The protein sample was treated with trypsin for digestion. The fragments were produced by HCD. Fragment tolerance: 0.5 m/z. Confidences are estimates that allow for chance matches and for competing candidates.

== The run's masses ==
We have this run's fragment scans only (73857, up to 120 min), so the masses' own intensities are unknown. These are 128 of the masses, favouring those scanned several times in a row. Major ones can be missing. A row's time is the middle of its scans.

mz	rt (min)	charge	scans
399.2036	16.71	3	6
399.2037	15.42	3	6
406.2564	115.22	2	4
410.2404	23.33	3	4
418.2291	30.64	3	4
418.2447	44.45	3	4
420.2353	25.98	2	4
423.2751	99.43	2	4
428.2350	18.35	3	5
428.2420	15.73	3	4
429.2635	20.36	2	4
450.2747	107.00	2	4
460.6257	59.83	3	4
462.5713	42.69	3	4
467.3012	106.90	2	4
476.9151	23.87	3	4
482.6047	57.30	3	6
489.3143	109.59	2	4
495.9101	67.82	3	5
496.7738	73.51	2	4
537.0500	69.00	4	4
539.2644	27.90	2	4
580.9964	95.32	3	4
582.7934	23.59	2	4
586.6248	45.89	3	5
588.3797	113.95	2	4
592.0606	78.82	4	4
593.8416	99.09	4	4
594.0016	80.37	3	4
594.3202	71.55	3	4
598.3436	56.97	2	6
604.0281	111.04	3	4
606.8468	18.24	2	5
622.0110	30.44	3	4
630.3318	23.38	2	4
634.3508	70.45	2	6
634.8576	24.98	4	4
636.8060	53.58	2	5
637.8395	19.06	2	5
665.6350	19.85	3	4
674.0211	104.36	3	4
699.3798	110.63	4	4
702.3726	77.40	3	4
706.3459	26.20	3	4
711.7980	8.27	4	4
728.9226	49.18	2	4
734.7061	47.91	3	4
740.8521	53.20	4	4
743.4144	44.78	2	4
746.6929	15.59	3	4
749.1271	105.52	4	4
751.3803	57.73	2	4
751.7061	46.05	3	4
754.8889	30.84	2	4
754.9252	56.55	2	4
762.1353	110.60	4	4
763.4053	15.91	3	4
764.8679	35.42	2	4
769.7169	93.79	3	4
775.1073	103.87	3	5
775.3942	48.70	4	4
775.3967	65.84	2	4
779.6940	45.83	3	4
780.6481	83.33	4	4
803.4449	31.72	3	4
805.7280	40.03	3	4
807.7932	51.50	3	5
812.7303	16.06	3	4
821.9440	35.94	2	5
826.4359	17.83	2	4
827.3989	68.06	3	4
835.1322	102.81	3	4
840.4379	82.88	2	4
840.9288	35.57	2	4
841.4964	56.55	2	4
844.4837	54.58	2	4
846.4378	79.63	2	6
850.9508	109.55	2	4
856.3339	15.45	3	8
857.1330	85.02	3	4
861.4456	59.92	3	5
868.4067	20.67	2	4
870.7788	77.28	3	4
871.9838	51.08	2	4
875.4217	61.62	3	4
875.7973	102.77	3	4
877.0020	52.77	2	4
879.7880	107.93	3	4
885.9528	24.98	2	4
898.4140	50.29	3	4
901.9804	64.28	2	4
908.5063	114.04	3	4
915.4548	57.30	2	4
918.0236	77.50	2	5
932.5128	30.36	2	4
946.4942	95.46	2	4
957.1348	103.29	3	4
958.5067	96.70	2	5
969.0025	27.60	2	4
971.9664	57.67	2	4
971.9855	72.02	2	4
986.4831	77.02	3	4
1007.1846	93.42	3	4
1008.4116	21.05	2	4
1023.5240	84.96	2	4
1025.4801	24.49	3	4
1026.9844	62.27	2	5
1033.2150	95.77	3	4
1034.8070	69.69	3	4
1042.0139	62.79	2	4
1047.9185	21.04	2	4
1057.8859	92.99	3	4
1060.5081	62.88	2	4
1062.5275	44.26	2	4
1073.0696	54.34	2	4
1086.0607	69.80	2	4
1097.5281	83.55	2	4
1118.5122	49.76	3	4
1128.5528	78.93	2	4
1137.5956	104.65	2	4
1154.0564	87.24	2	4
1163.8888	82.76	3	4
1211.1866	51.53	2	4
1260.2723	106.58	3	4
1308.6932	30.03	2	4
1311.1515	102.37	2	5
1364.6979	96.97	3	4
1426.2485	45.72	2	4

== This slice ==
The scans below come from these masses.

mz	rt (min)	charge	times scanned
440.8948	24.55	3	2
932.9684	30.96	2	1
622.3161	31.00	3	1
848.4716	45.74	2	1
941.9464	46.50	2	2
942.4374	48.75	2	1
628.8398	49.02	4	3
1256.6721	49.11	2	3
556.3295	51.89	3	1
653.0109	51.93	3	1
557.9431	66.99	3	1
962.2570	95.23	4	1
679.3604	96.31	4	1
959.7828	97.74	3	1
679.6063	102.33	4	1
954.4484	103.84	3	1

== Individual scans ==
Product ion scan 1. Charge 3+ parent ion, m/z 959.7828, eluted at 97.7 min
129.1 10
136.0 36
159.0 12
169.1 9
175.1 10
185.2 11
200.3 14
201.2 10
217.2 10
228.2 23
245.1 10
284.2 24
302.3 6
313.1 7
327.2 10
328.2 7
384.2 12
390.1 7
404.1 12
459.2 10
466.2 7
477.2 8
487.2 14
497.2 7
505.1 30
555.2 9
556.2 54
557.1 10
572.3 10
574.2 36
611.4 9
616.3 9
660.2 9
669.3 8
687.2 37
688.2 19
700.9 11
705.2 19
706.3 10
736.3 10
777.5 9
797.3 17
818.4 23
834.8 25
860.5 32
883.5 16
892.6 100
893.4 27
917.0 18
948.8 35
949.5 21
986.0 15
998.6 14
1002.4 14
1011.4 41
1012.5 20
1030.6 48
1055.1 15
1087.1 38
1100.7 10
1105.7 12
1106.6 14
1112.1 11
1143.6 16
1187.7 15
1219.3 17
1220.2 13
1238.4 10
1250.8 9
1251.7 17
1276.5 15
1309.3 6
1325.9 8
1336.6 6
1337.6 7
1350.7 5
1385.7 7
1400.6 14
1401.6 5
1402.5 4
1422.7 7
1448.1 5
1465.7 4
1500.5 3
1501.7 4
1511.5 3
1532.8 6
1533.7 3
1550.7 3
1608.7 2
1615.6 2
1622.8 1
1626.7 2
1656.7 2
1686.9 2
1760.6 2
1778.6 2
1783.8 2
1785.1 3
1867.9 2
Best candidate: [-17.0265]-QEYTSLLYIPSQAPWDM[+15.9949]WNRDHK (99%)
Ion assignments: 284.2 -> y2, 200.3 -> y3++, 555.2 -> y4, 669.3 -> y5, 1002.4 -> y7, 1400.6 -> y10, 700.9 -> y10++, 736.3 -> y11++, 1686.9 -> y13, 1783.8 -> y14, 892.6 -> y14++, 948.8 -> y15++, 1030.6 -> y16++, 1087.1 -> y17++, 1143.6 -> y18++, 404.1 -> b3, 505.1 -> b4, 705.2 -> b6, 818.4 -> b7, 129.1 -> y1-H2O, 883.5 -> y14-H2O++, 487.2 -> b4-H2O, 574.2 -> b5-H2O, 477.2 -> a4, 687.2 -> b6-H2O or y16+++, 136.0 -> imm Y, 159.0 -> imm W, 706.3 -> b6 isotope, 1401.6 -> y10 isotope

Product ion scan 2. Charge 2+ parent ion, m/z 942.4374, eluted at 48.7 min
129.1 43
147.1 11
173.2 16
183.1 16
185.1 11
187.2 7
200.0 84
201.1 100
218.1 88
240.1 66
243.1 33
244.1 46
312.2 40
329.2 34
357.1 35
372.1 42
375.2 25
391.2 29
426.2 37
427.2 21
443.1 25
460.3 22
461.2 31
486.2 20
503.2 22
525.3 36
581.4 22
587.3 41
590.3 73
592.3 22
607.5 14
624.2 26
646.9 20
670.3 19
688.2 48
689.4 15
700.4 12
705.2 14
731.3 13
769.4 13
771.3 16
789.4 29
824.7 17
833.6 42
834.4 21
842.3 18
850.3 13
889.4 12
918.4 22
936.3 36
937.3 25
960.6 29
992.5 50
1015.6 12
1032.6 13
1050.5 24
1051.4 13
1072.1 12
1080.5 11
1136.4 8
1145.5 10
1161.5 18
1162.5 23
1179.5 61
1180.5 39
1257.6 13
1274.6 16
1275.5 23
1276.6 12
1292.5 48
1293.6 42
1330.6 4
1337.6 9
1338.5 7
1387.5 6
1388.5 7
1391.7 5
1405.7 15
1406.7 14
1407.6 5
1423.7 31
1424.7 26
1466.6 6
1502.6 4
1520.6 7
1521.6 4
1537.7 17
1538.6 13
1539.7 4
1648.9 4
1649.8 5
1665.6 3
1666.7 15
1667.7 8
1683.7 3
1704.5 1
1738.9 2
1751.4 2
Best candidate: VTEKETTFNELMNQ[+0.9840]QA (90%) / VTEKETTFNELMN[+0.9840]QQA (10%)
The doubt is over which residue is modified.
Ion assignments, taking the likeliest candidate: 218.1 -> y2, 461.2 -> y4, 592.3 -> y5, 705.2 -> y6, 834.4 -> y7, 1683.7 -> y14, 842.3 -> y14++, 201.1 -> b2, 587.3 -> b5, 688.2 -> b6, 789.4 -> b7, 936.3 -> b8, 1050.5 -> b9, 1179.5 -> b10, 590.3 -> b10++, 1292.5 -> b11, 646.9 -> b11++, 1423.7 -> b12, 1537.7 -> b13, 200.0 -> y2-H2O, 329.2 -> y3-H2O, 443.1 -> y4-H2O, 1665.6 -> y14-H2O, 183.1 -> b2-H2O, 312.2 -> b3-H2O, 670.3 -> b6-H2O, 771.3 -> b7-H2O, 918.4 -> b8-H2O, 1161.5 -> b10-H2O, 1162.5 -> b10-NH3, 1274.6 -> b11-H2O, 1275.5 -> b11-NH3, 1405.7 -> b12-H2O, 1520.6 -> b13-NH3, 1648.9 -> b14-H2O, 1649.8 -> b14-NH3, 173.2 -> a2, 1666.7 -> b14 or y14-NH3, 689.4 -> b6 isotope, 937.3 -> b8 isotope, 1051.4 -> b9 isotope, 1180.5 -> b10 isotope, 1276.6 -> b11-NH3 isotope, 1293.6 -> b11 isotope, 1406.7 -> b12-H2O isotope, 1424.7 -> b12 isotope, 1521.6 -> b13-NH3 isotope, 1538.6 -> b13 isotope

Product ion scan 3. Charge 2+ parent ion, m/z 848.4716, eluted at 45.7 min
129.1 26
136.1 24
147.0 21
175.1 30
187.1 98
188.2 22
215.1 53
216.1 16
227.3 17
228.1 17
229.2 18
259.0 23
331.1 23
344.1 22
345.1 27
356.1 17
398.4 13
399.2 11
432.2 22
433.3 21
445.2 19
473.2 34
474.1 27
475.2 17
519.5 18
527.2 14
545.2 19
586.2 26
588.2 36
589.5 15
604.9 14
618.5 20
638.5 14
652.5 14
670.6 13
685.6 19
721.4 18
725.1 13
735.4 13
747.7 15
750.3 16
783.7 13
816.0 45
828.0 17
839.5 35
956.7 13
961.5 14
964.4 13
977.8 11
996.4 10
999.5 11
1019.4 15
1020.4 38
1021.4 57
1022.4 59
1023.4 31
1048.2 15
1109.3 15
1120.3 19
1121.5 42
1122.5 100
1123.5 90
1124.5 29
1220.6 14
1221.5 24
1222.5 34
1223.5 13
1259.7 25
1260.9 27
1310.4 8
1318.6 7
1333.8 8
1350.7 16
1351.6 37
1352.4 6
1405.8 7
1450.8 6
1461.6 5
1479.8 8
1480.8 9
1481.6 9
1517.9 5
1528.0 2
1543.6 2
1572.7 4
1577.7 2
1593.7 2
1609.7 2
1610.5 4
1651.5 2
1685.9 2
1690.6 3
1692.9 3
Best candidate: LTEMIPRRPQEGLR (95%)
Ion assignments: 175.1 -> y1, 345.1 -> y3, 474.1 -> y4, 1221.5 -> y10, 1481.6 -> y12, 215.1 -> b2, 344.1 -> b3, 588.2 -> b5, 1222.5 -> b10, 1351.6 -> b11, 1333.8 -> b11-H2O, 187.1 -> a2, 839.5 -> p-H2O++, 1223.5 -> b10 isotope, 1352.4 -> b11 isotope

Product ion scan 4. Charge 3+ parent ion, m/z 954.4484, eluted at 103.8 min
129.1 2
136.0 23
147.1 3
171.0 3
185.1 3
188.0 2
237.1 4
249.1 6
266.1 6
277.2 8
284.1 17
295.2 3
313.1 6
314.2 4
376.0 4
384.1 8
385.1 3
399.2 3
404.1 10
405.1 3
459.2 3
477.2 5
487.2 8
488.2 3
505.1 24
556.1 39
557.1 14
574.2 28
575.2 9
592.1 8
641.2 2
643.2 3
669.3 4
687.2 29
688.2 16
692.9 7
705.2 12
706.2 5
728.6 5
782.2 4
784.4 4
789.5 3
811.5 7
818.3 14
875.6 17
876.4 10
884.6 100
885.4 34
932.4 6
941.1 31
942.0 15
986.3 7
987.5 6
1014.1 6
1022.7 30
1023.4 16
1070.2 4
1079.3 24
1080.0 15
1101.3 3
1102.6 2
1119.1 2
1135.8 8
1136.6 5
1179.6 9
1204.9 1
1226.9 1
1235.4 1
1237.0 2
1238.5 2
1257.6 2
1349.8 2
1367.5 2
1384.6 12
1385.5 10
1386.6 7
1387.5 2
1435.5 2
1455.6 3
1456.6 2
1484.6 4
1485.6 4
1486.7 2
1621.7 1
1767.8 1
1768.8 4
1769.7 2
Against scan 1, this peptide measures about 16.00 Da lighter. Shared peaks include that scan's b3, b4, b6, b7, y2 and y5. Moved by the same mass, divided by the ion's charge: that scan's y7 to 986.3, y10 to 1384.6, y10++ to 692.9, y14 to 1767.8, y14++ to 884.6.
Best candidate: [-17.0265]-QEYTSLLYIPSQAPWDMWNRDHK (99%)
Ion assignments: 147.1 -> y1, 284.1 -> y2, 399.2 -> y3, 669.3 -> y5, 986.3 -> y7, 1384.6 -> y10, 692.9 -> y10++, 1455.6 -> y11, 1767.8 -> y14, 884.6 -> y14++, 941.1 -> y15++, 1022.7 -> y16++, 1079.3 -> y17++, 404.1 -> b3, 505.1 -> b4, 592.1 -> b5, 705.2 -> b6, 818.3 -> b7, 129.1 -> y1-H2O, 266.1 -> y2-H2O, 875.6 -> y14-H2O++, 487.2 -> b4-H2O, 574.2 -> b5-H2O, 687.2 -> b6-H2O, 136.0 -> imm Y, 405.1 -> b3 isotope, 706.2 -> b6 isotope, 1385.5 -> y10 isotope, 1456.6 -> y11 isotope

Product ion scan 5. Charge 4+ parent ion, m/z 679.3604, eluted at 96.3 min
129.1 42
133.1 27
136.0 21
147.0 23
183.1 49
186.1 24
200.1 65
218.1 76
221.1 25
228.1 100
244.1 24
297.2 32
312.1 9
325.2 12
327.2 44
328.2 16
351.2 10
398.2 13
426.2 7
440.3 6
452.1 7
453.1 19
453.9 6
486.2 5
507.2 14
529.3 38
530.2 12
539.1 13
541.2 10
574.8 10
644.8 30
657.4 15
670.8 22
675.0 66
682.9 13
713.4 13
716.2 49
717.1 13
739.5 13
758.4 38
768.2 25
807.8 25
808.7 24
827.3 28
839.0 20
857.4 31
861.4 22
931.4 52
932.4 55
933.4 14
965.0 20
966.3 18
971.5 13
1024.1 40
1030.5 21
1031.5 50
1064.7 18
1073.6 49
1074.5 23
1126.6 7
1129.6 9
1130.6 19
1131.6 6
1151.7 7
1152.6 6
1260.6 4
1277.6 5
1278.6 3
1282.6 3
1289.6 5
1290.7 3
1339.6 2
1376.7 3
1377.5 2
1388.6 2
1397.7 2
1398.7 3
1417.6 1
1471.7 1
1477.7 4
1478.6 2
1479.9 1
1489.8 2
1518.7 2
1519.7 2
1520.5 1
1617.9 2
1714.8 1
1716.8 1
Best candidate: QVANGVVDAFVHTVEQYVTKPVDAK (98%)
Ion assignments: 147.0 -> y1, 218.1 -> y2, 529.3 -> y5, 657.4 -> y6, 758.4 -> y7, 857.4 -> y8, 574.8 -> y10++, 1277.6 -> y11, 1376.7 -> y12, 1477.7 -> y13, 739.5 -> y13++, 807.8 -> y14++, 539.1 -> y14+++, 931.4 -> y16++, 966.3 -> y17++, 644.8 -> y17+++, 1024.1 -> y18++, 1073.6 -> y19++, 716.2 -> y19+++, 1151.7 -> y21++, 768.2 -> y21+++, 228.1 -> b2, 129.1 -> y1-H2O, 1130.6 -> y10-H2O, 1260.6 -> y11-NH3, 1064.7 -> y19-H2O++, 452.1 -> b5-H2O, 453.1 -> b5-NH3, 839.0 -> b16-H2O++, 541.2 -> a6, 200.1 -> a2 or y2-H2O, 675.0 -> p-H2O++++, 136.0 -> imm Y, 453.9 -> b5-NH3 isotope, 530.2 -> y5 isotope, 1278.6 -> y11 isotope, 1377.5 -> y12 isotope, 1478.6 -> y13 isotope

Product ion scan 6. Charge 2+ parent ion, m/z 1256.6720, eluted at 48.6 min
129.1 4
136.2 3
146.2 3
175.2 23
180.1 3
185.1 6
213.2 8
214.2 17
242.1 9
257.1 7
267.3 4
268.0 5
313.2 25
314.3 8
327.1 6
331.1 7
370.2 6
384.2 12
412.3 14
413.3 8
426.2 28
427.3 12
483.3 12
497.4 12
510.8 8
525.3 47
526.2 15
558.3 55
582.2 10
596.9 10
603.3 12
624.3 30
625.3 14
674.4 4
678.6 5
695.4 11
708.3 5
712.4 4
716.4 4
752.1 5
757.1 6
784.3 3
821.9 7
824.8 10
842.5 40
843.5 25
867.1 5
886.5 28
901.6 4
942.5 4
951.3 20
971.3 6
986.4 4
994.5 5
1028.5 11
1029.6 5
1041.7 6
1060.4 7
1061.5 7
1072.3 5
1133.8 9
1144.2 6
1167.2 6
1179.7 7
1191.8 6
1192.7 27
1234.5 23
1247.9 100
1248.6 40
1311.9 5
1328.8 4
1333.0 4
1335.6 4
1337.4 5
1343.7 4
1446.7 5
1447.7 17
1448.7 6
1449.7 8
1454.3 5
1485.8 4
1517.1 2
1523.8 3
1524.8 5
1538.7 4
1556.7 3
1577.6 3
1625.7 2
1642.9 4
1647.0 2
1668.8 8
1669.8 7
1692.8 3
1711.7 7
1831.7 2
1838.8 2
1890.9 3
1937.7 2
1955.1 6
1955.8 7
Best candidate: LQQIEEETGLTIEQVKDINRR (99%)
Ion assignments: 175.2 -> y1, 331.1 -> y2, 558.3 -> y4, 1642.9 -> y14, 821.9 -> y14++, 886.5 -> y15++, 951.3 -> y16++, 242.1 -> b2, 370.2 -> b3, 483.3 -> b4, 1711.7 -> b15, 1955.1 -> b17, 313.2 -> y2-H2O, 1523.8 -> y13-H2O, 1524.8 -> y13-NH3, 214.2 -> a2, 842.5 -> a7, 1028.5 -> y8 or b9, 1247.9 -> p-H2O++, 1248.6 -> p-NH3++

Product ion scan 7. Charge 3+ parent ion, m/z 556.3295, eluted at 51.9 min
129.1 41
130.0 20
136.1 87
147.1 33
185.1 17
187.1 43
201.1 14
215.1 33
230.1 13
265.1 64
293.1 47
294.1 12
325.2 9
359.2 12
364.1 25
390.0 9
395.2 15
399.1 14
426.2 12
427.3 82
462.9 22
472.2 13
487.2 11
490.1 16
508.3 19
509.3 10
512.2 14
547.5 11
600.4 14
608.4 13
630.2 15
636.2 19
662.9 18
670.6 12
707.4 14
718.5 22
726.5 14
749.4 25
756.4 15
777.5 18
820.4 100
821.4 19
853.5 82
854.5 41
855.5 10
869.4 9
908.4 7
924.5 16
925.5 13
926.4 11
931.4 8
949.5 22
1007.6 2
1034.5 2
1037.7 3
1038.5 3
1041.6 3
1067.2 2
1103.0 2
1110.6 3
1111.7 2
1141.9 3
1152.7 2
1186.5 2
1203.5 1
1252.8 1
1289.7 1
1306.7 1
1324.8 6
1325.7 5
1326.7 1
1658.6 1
Best candidate: ITQGDDLAPGVLKIVK (99%)
Ion assignments: 147.1 -> y1, 359.2 -> y3, 487.2 -> y4, 600.4 -> y5, 756.4 -> y7, 853.5 -> y8, 427.3 -> y8++, 924.5 -> y9, 462.9 -> y9++, 1037.7 -> y10, 1152.7 -> y11, 1324.8 -> y13, 662.9 -> y13++, 777.5 -> y15++, 215.1 -> b2, 630.2 -> b6, 129.1 -> y1-H2O, 325.2 -> b3-H2O, 187.1 -> a2, 854.5 -> y8 isotope, 1038.5 -> y10 isotope, 1325.7 -> y13 isotope

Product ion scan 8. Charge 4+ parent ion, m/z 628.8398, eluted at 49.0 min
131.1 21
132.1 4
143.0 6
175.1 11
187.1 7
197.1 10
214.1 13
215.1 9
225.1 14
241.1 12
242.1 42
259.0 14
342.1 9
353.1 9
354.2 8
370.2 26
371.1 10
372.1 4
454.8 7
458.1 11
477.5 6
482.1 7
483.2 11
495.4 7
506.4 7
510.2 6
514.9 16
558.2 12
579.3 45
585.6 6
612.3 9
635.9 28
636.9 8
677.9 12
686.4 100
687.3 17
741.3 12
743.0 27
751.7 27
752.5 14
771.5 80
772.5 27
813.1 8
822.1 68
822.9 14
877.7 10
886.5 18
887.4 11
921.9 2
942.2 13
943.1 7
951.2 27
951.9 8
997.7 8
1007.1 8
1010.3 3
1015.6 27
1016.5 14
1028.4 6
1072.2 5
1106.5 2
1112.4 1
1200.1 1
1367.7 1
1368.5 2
Same neutral mass as scan 6, at another charge and at about the same time. The peaks in common include scan 6's b2, b3, b4, y1, y4, y14++, y15++ and y16++.
Best candidate: LQQIEEETGLTIEQVKDINRR (99%)
Ion assignments: 175.1 -> y1, 558.2 -> y4, 579.3 -> y9++, 635.9 -> y10++, 686.4 -> y11++, 458.1 -> y11+++, 771.5 -> y13++, 822.1 -> y14++, 886.5 -> y15++, 951.2 -> y16++, 1015.6 -> y17++, 1072.2 -> y18++, 242.1 -> b2, 370.2 -> b3, 483.2 -> b4, 612.3 -> b5, 741.3 -> b6, 813.1 -> y14-H2O++, 942.2 -> y16-H2O++, 225.1 -> b2-NH3, 353.1 -> b3-NH3, 1010.3 -> b9-H2O, 214.1 -> a2, 342.1 -> a3, 743.0 -> y12++ or b13++, 371.1 -> b3 isotope

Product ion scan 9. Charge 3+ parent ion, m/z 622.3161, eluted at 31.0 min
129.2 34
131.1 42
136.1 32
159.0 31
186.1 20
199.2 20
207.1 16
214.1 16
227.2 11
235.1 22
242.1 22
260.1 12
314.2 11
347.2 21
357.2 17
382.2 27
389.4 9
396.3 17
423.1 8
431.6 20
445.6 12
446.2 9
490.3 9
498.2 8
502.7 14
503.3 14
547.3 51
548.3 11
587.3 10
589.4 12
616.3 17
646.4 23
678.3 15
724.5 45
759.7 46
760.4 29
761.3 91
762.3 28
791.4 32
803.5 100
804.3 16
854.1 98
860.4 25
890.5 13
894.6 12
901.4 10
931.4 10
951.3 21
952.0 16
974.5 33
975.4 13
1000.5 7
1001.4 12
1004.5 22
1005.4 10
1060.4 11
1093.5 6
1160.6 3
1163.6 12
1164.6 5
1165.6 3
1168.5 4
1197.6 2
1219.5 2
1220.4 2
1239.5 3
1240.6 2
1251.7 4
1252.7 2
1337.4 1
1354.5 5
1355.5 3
Best candidate: SATSAQRPYQEVGAMIR (99%)
Ion assignments: 490.3 -> y4, 547.3 -> y5, 646.4 -> y6, 1163.6 -> y10, 724.5 -> y12++, 759.7 -> y13++, 803.5 -> y14++, 854.1 -> y15++, 159.0 -> b2, 260.1 -> b3, 347.2 -> b4, 1219.5 -> b11, 242.1 -> b3-H2O, 131.1 -> a2, 616.3 -> p-H2O+++, 136.1 -> imm Y, 548.3 -> y5 isotope, 1164.6 -> y10 isotope, 1220.4 -> b11 isotope

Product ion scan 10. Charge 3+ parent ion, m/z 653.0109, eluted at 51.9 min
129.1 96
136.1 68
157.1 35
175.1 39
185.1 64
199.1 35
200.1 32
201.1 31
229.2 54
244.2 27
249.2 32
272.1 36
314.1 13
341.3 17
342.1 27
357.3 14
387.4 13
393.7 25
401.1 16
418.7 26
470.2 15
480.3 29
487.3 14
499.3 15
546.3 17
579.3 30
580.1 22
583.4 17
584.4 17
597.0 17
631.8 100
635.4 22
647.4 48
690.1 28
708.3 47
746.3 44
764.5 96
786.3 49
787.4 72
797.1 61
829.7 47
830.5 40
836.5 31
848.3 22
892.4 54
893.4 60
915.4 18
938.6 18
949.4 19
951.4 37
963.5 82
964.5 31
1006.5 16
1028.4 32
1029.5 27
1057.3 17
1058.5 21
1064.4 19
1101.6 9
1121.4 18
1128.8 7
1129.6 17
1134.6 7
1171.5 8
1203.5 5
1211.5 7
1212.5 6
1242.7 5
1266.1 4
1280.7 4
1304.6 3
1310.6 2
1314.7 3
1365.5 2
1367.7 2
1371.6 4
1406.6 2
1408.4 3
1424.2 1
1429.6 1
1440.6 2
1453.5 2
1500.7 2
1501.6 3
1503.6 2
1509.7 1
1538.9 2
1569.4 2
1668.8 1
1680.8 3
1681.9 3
Best candidate: RM[+15.9949]ETIVFLDKEVFASR (99%)
Ion assignments: 175.1 -> y1, 480.3 -> y4, 579.3 -> y5, 708.3 -> y6, 836.5 -> y7, 418.7 -> y7++, 951.4 -> y8, 1064.4 -> y9, 1211.5 -> y10, 1310.6 -> y11, 746.3 -> b6, 893.4 -> b7, 1006.5 -> b8, 1121.4 -> b9, 690.1 -> b11++, 848.3 -> b14++, 892.4 -> b15++, 157.1 -> y1-H2O, 244.2 -> y2-H2O, 129.1 -> a1, 1212.5 -> y10 isotope

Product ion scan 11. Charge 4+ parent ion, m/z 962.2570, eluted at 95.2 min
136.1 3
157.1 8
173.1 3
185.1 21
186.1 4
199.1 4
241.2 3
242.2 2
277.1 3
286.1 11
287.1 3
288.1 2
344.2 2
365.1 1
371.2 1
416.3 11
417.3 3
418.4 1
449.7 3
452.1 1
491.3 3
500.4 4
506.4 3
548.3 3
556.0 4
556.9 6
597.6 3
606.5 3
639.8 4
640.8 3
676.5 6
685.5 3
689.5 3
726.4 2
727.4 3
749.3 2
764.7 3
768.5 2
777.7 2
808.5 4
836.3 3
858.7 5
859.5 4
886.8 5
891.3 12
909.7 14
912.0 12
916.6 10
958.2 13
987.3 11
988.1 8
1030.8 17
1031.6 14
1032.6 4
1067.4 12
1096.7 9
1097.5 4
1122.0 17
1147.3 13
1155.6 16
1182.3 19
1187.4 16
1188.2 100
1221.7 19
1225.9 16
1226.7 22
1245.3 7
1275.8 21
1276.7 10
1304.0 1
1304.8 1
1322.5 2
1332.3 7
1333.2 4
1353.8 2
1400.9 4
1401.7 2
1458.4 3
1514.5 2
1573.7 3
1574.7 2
Best candidate: LATPTYGDLNHLVSATMSGVTTSLRFPGQLN[+0.9840]ADLRK (45%) / LATPTYGDLNHLVSATMSGVTTSLRFPGQ[+0.9840]LNADLRK (35%)
The doubt is over which residue is modified.
Ion assignments, taking the likeliest candidate: 416.3 -> y3, 556.9 -> y10++, 808.5 -> y14++, 909.7 -> y16++, 987.3 -> y18++, 1030.8 -> y19++, 1096.7 -> y20++, 1147.3 -> y21++, 1225.9 -> y23++, 1275.8 -> y24++, 1332.3 -> y25++, 1400.9 -> y26++, 1067.4 -> y30+++, 1122.0 -> y31+++, 1221.7 -> y34+++, 185.1 -> b2, 286.1 -> b3, 157.1 -> a2, 1155.6 -> a11 or y32+++, 136.1 -> imm Y, 417.3 -> y3 isotope

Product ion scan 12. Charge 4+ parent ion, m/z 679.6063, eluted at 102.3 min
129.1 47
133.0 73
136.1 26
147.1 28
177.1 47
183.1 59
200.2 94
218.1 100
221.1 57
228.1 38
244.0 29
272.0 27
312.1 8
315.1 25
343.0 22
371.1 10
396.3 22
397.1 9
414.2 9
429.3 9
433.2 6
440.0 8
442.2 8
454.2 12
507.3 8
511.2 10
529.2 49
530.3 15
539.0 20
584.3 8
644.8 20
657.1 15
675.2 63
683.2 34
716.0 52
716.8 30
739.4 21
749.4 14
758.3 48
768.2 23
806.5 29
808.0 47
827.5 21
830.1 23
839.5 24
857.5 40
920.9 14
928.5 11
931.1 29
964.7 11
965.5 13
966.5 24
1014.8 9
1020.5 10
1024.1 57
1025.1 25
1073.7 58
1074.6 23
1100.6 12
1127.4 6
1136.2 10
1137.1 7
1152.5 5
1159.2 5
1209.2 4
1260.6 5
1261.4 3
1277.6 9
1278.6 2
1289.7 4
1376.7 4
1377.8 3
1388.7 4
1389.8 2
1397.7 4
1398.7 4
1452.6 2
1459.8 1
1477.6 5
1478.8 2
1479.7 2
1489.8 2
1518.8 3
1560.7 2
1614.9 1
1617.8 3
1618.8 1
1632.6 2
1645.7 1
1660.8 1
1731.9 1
Against scan 5, the neutral mass is about 0.98 Da heavier. Recurring here: scan 5's y14+++, y16++, y17++, y17+++, y18++, y19++, y19+++ and y21+++.
Best candidate: QVAN[+0.9840]GVVDAFVHTVEQYVTKPVDAK (98%)
Ion assignments: 147.1 -> y1, 218.1 -> y2, 529.2 -> y5, 758.3 -> y7, 857.5 -> y8, 429.3 -> y8++, 1020.5 -> y9, 1277.6 -> y11, 1376.7 -> y12, 739.4 -> y13++, 1614.9 -> y14, 808.0 -> y14++, 539.0 -> y14+++, 931.1 -> y16++, 966.5 -> y17++, 644.8 -> y17+++, 1024.1 -> y18++, 683.2 -> y18+++, 1073.7 -> y19++, 716.0 -> y19+++, 749.4 -> y20+++, 768.2 -> y21+++, 1209.2 -> y22++, 806.5 -> y22+++, 830.1 -> y23+++, 228.1 -> b2, 129.1 -> y1-H2O, 315.1 -> y3-H2O, 1260.6 -> y11-NH3, 396.3 -> b4-H2O, 454.2 -> b5-NH3, 920.9 -> b17-H2O++, 200.2 -> a2 or y2-H2O, 414.2 -> b4 or y4-H2O, 511.2 -> y5-H2O or y9++, 839.5 -> y8-H2O or b16-H2O++, 675.2 -> p-H2O++++, 136.1 -> imm Y, 530.3 -> y5 isotope, 1261.4 -> y11-NH3 isotope, 1278.6 -> y11 isotope, 1377.8 -> y12 isotope

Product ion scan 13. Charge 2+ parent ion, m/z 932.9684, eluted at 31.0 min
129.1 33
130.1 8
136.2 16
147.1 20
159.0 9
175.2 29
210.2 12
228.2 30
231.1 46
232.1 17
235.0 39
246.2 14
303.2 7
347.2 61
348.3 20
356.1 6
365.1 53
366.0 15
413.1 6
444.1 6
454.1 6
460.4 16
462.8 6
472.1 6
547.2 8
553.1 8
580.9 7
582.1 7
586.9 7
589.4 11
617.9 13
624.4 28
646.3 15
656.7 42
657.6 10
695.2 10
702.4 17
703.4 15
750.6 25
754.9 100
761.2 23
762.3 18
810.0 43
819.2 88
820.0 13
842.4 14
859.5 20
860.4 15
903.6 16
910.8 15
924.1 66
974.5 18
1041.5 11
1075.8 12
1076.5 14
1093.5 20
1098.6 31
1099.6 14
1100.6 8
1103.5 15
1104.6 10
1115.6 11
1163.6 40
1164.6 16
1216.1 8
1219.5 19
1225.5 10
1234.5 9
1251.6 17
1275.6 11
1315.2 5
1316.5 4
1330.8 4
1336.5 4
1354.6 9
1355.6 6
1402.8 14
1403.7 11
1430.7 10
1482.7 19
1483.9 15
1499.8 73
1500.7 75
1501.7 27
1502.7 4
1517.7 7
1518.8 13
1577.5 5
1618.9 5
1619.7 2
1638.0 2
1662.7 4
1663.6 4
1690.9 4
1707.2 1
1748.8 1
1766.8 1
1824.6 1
The same neutral mass as scan 9, at another charge and at about the same time. Recurring here: scan 9's b2, b4, b11, y5, y6 and y10.
Best candidate: SATSAQRPYQEVGAMIR (85%) / SASTAQRPYQEVGAMIR (15%)
Two adjacent residues could be the other way round.
Ion assignments, taking the likeliest candidate: 175.2 -> y1, 547.2 -> y5, 646.3 -> y6, 903.6 -> y8, 1163.6 -> y10, 1518.8 -> y13, 159.0 -> b2, 347.2 -> b4, 702.4 -> b7, 1219.5 -> b11, 1577.5 -> b15, 1690.9 -> b16, 472.1 -> y4-H2O, 1430.7 -> y12-NH3, 1662.7 -> a16, 924.1 -> p-H2O++, 136.2 -> imm Y, 1164.6 -> y10 isotope

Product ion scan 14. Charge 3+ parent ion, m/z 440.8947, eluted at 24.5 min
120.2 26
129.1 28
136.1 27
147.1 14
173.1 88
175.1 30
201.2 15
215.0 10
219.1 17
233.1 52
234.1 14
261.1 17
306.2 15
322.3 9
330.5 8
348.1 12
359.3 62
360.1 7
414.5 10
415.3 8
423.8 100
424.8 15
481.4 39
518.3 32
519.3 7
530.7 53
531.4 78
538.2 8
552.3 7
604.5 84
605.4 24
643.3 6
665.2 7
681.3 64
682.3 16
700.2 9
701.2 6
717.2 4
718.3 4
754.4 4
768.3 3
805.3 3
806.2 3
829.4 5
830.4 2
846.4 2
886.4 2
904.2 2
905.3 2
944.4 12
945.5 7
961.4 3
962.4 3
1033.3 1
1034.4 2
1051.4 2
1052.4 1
Best candidate: IFVDEGPSMK[+42.0106]R (40%)
Ion assignments: 175.1 -> y1, 173.1 -> y2++, 330.5 -> y5++, 717.2 -> y6, 359.3 -> y6++, 846.4 -> y7, 423.8 -> y7++, 961.4 -> y8, 481.4 -> y8++, 530.7 -> y9++, 604.5 -> y10++, 261.1 -> b2, 829.4 -> y7-NH3, 944.4 -> y8-NH3, 233.1 -> a2, 322.3 -> b6-H2O++ or y5-NH3++, 120.2 -> imm F, 830.4 -> y7-NH3 isotope, 945.5 -> y8-NH3 isotope

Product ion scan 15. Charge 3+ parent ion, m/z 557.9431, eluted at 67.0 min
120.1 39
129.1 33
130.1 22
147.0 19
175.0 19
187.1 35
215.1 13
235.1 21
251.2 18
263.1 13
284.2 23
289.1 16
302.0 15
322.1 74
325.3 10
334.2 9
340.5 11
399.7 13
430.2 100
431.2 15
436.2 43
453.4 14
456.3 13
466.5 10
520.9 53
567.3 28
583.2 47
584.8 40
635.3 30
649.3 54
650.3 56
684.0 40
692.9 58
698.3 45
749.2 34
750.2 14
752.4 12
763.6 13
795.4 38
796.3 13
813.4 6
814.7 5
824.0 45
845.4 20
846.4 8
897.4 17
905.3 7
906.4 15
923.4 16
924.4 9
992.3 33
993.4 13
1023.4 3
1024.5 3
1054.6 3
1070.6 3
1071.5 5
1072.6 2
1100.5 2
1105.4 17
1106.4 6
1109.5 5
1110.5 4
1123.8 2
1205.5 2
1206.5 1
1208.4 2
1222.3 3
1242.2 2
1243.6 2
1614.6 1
Best candidate: [+43.0058]-MFQLSVQDIHPGEK (90%)
Ion assignments: 147.0 -> y1, 430.2 -> y4, 567.3 -> y5, 284.2 -> y5++, 795.4 -> y7, 923.4 -> y8, 1109.5 -> y10, 175.0 -> b1, 322.1 -> b2, 650.3 -> b5, 992.3 -> b8, 1105.4 -> b9, 763.6 -> b13++, 129.1 -> y1-H2O, 905.3 -> y8-H2O, 906.4 -> y8-NH3, 453.4 -> y8-H2O++, 1205.5 -> y11-NH3, 749.2 -> b6 or y13++, 120.1 -> imm F, 431.2 -> y4 isotope, 796.3 -> y7 isotope, 924.4 -> y8 isotope, 993.4 -> b8 isotope, 1106.4 -> b9 isotope, 1110.5 -> y10 isotope, 1206.5 -> y11-NH3 isotope

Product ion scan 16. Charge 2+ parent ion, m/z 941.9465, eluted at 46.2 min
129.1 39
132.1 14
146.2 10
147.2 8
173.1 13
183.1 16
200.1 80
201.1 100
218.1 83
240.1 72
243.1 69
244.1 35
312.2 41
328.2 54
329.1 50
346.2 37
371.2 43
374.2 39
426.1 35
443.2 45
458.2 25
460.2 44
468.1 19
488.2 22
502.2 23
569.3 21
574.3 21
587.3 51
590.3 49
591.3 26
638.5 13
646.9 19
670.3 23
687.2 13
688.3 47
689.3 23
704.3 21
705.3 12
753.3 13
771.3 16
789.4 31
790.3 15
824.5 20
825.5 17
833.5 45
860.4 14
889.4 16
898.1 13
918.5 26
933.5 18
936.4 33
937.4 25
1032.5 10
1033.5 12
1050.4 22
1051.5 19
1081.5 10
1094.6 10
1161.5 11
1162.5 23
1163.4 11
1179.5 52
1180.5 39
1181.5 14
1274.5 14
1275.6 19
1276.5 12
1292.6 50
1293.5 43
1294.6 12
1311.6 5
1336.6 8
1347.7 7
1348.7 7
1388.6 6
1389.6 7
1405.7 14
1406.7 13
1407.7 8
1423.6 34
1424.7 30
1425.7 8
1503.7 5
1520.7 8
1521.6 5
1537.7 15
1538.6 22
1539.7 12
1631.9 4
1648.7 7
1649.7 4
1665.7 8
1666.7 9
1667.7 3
Against scan 2, this peptide measures about 0.98 Da lighter. Recurring here: scan 2's b9, b10, b10++, b11, b11++, b12, b13 and y2.
Best candidate: VTEKETTFNELMNQQA (99%)
Ion assignments: 218.1 -> y2, 346.2 -> y3, 460.2 -> y4, 591.3 -> y5, 704.3 -> y6, 1094.6 -> y9, 201.1 -> b2, 458.2 -> b4, 587.3 -> b5, 688.3 -> b6, 789.4 -> b7, 936.4 -> b8, 1050.4 -> b9, 1179.5 -> b10, 590.3 -> b10++, 1292.6 -> b11, 646.9 -> b11++, 1423.6 -> b12, 1537.7 -> b13, 1665.7 -> b14, 200.1 -> y2-H2O, 328.2 -> y3-H2O, 574.3 -> y5-NH3, 687.2 -> y6-NH3, 183.1 -> b2-H2O, 312.2 -> b3-H2O, 569.3 -> b5-H2O, 670.3 -> b6-H2O, 771.3 -> b7-H2O, 918.5 -> b8-H2O, 1032.5 -> b9-H2O, 1033.5 -> b9-NH3, 1161.5 -> b10-H2O, 1162.5 -> b10-NH3, 1274.5 -> b11-H2O, 1275.6 -> b11-NH3, 1405.7 -> b12-H2O, 1520.7 -> b13-NH3, 1648.7 -> b14-NH3, 173.1 -> a2, 833.5 -> y7 or b14++, 689.3 -> b6 isotope, 705.3 -> y6 isotope, 790.3 -> b7 isotope, 937.4 -> b8 isotope, 1051.5 -> b9 isotope, 1163.4 -> b10-NH3 isotope, 1180.5 -> b10 isotope, 1276.5 -> b11-NH3 isotope, 1293.5 -> b11 isotope, 1424.7 -> b12 isotope, 1521.6 -> b13-NH3 isotope, 1649.7 -> b14-NH3 isotope, 1666.7 -> b14 isotope

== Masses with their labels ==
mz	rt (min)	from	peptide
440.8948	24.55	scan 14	IFVDEGPSMK[+42.0106]R (only a guess)
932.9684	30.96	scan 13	SATSAQRPYQEVGAMIR
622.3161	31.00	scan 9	SATSAQRPYQEVGAMIR
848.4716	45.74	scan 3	LTEMIPRRPQEGLR
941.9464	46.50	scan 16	VTEKETTFNELMNQQA
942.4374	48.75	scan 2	VTEKETTFNELMNQ[+0.9840]QA (site uncertain)
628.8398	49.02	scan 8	LQQIEEETGLTIEQVKDINRR
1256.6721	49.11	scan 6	LQQIEEETGLTIEQVKDINRR
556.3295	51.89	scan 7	ITQGDDLAPGVLKIVK
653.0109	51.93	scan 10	RM[+15.9949]ETIVFLDKEVFASR
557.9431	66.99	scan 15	[+43.0058]-MFQLSVQDIHPGEK
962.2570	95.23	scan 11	LATPTYGDLNHLVSATMSGVTTSLRFPGQLN[+0.9840]ADLRK (only a guess)
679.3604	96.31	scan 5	QVANGVVDAFVHTVEQYVTKPVDAK
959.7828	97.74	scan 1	[-17.0265]-QEYTSLLYIPSQAPWDM[+15.9949]WNRDHK
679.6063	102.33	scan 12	QVAN[+0.9840]GVVDAFVHTVEQYVTKPVDAK
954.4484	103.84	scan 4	[-17.0265]-QEYTSLLYIPSQAPWDMWNRDHK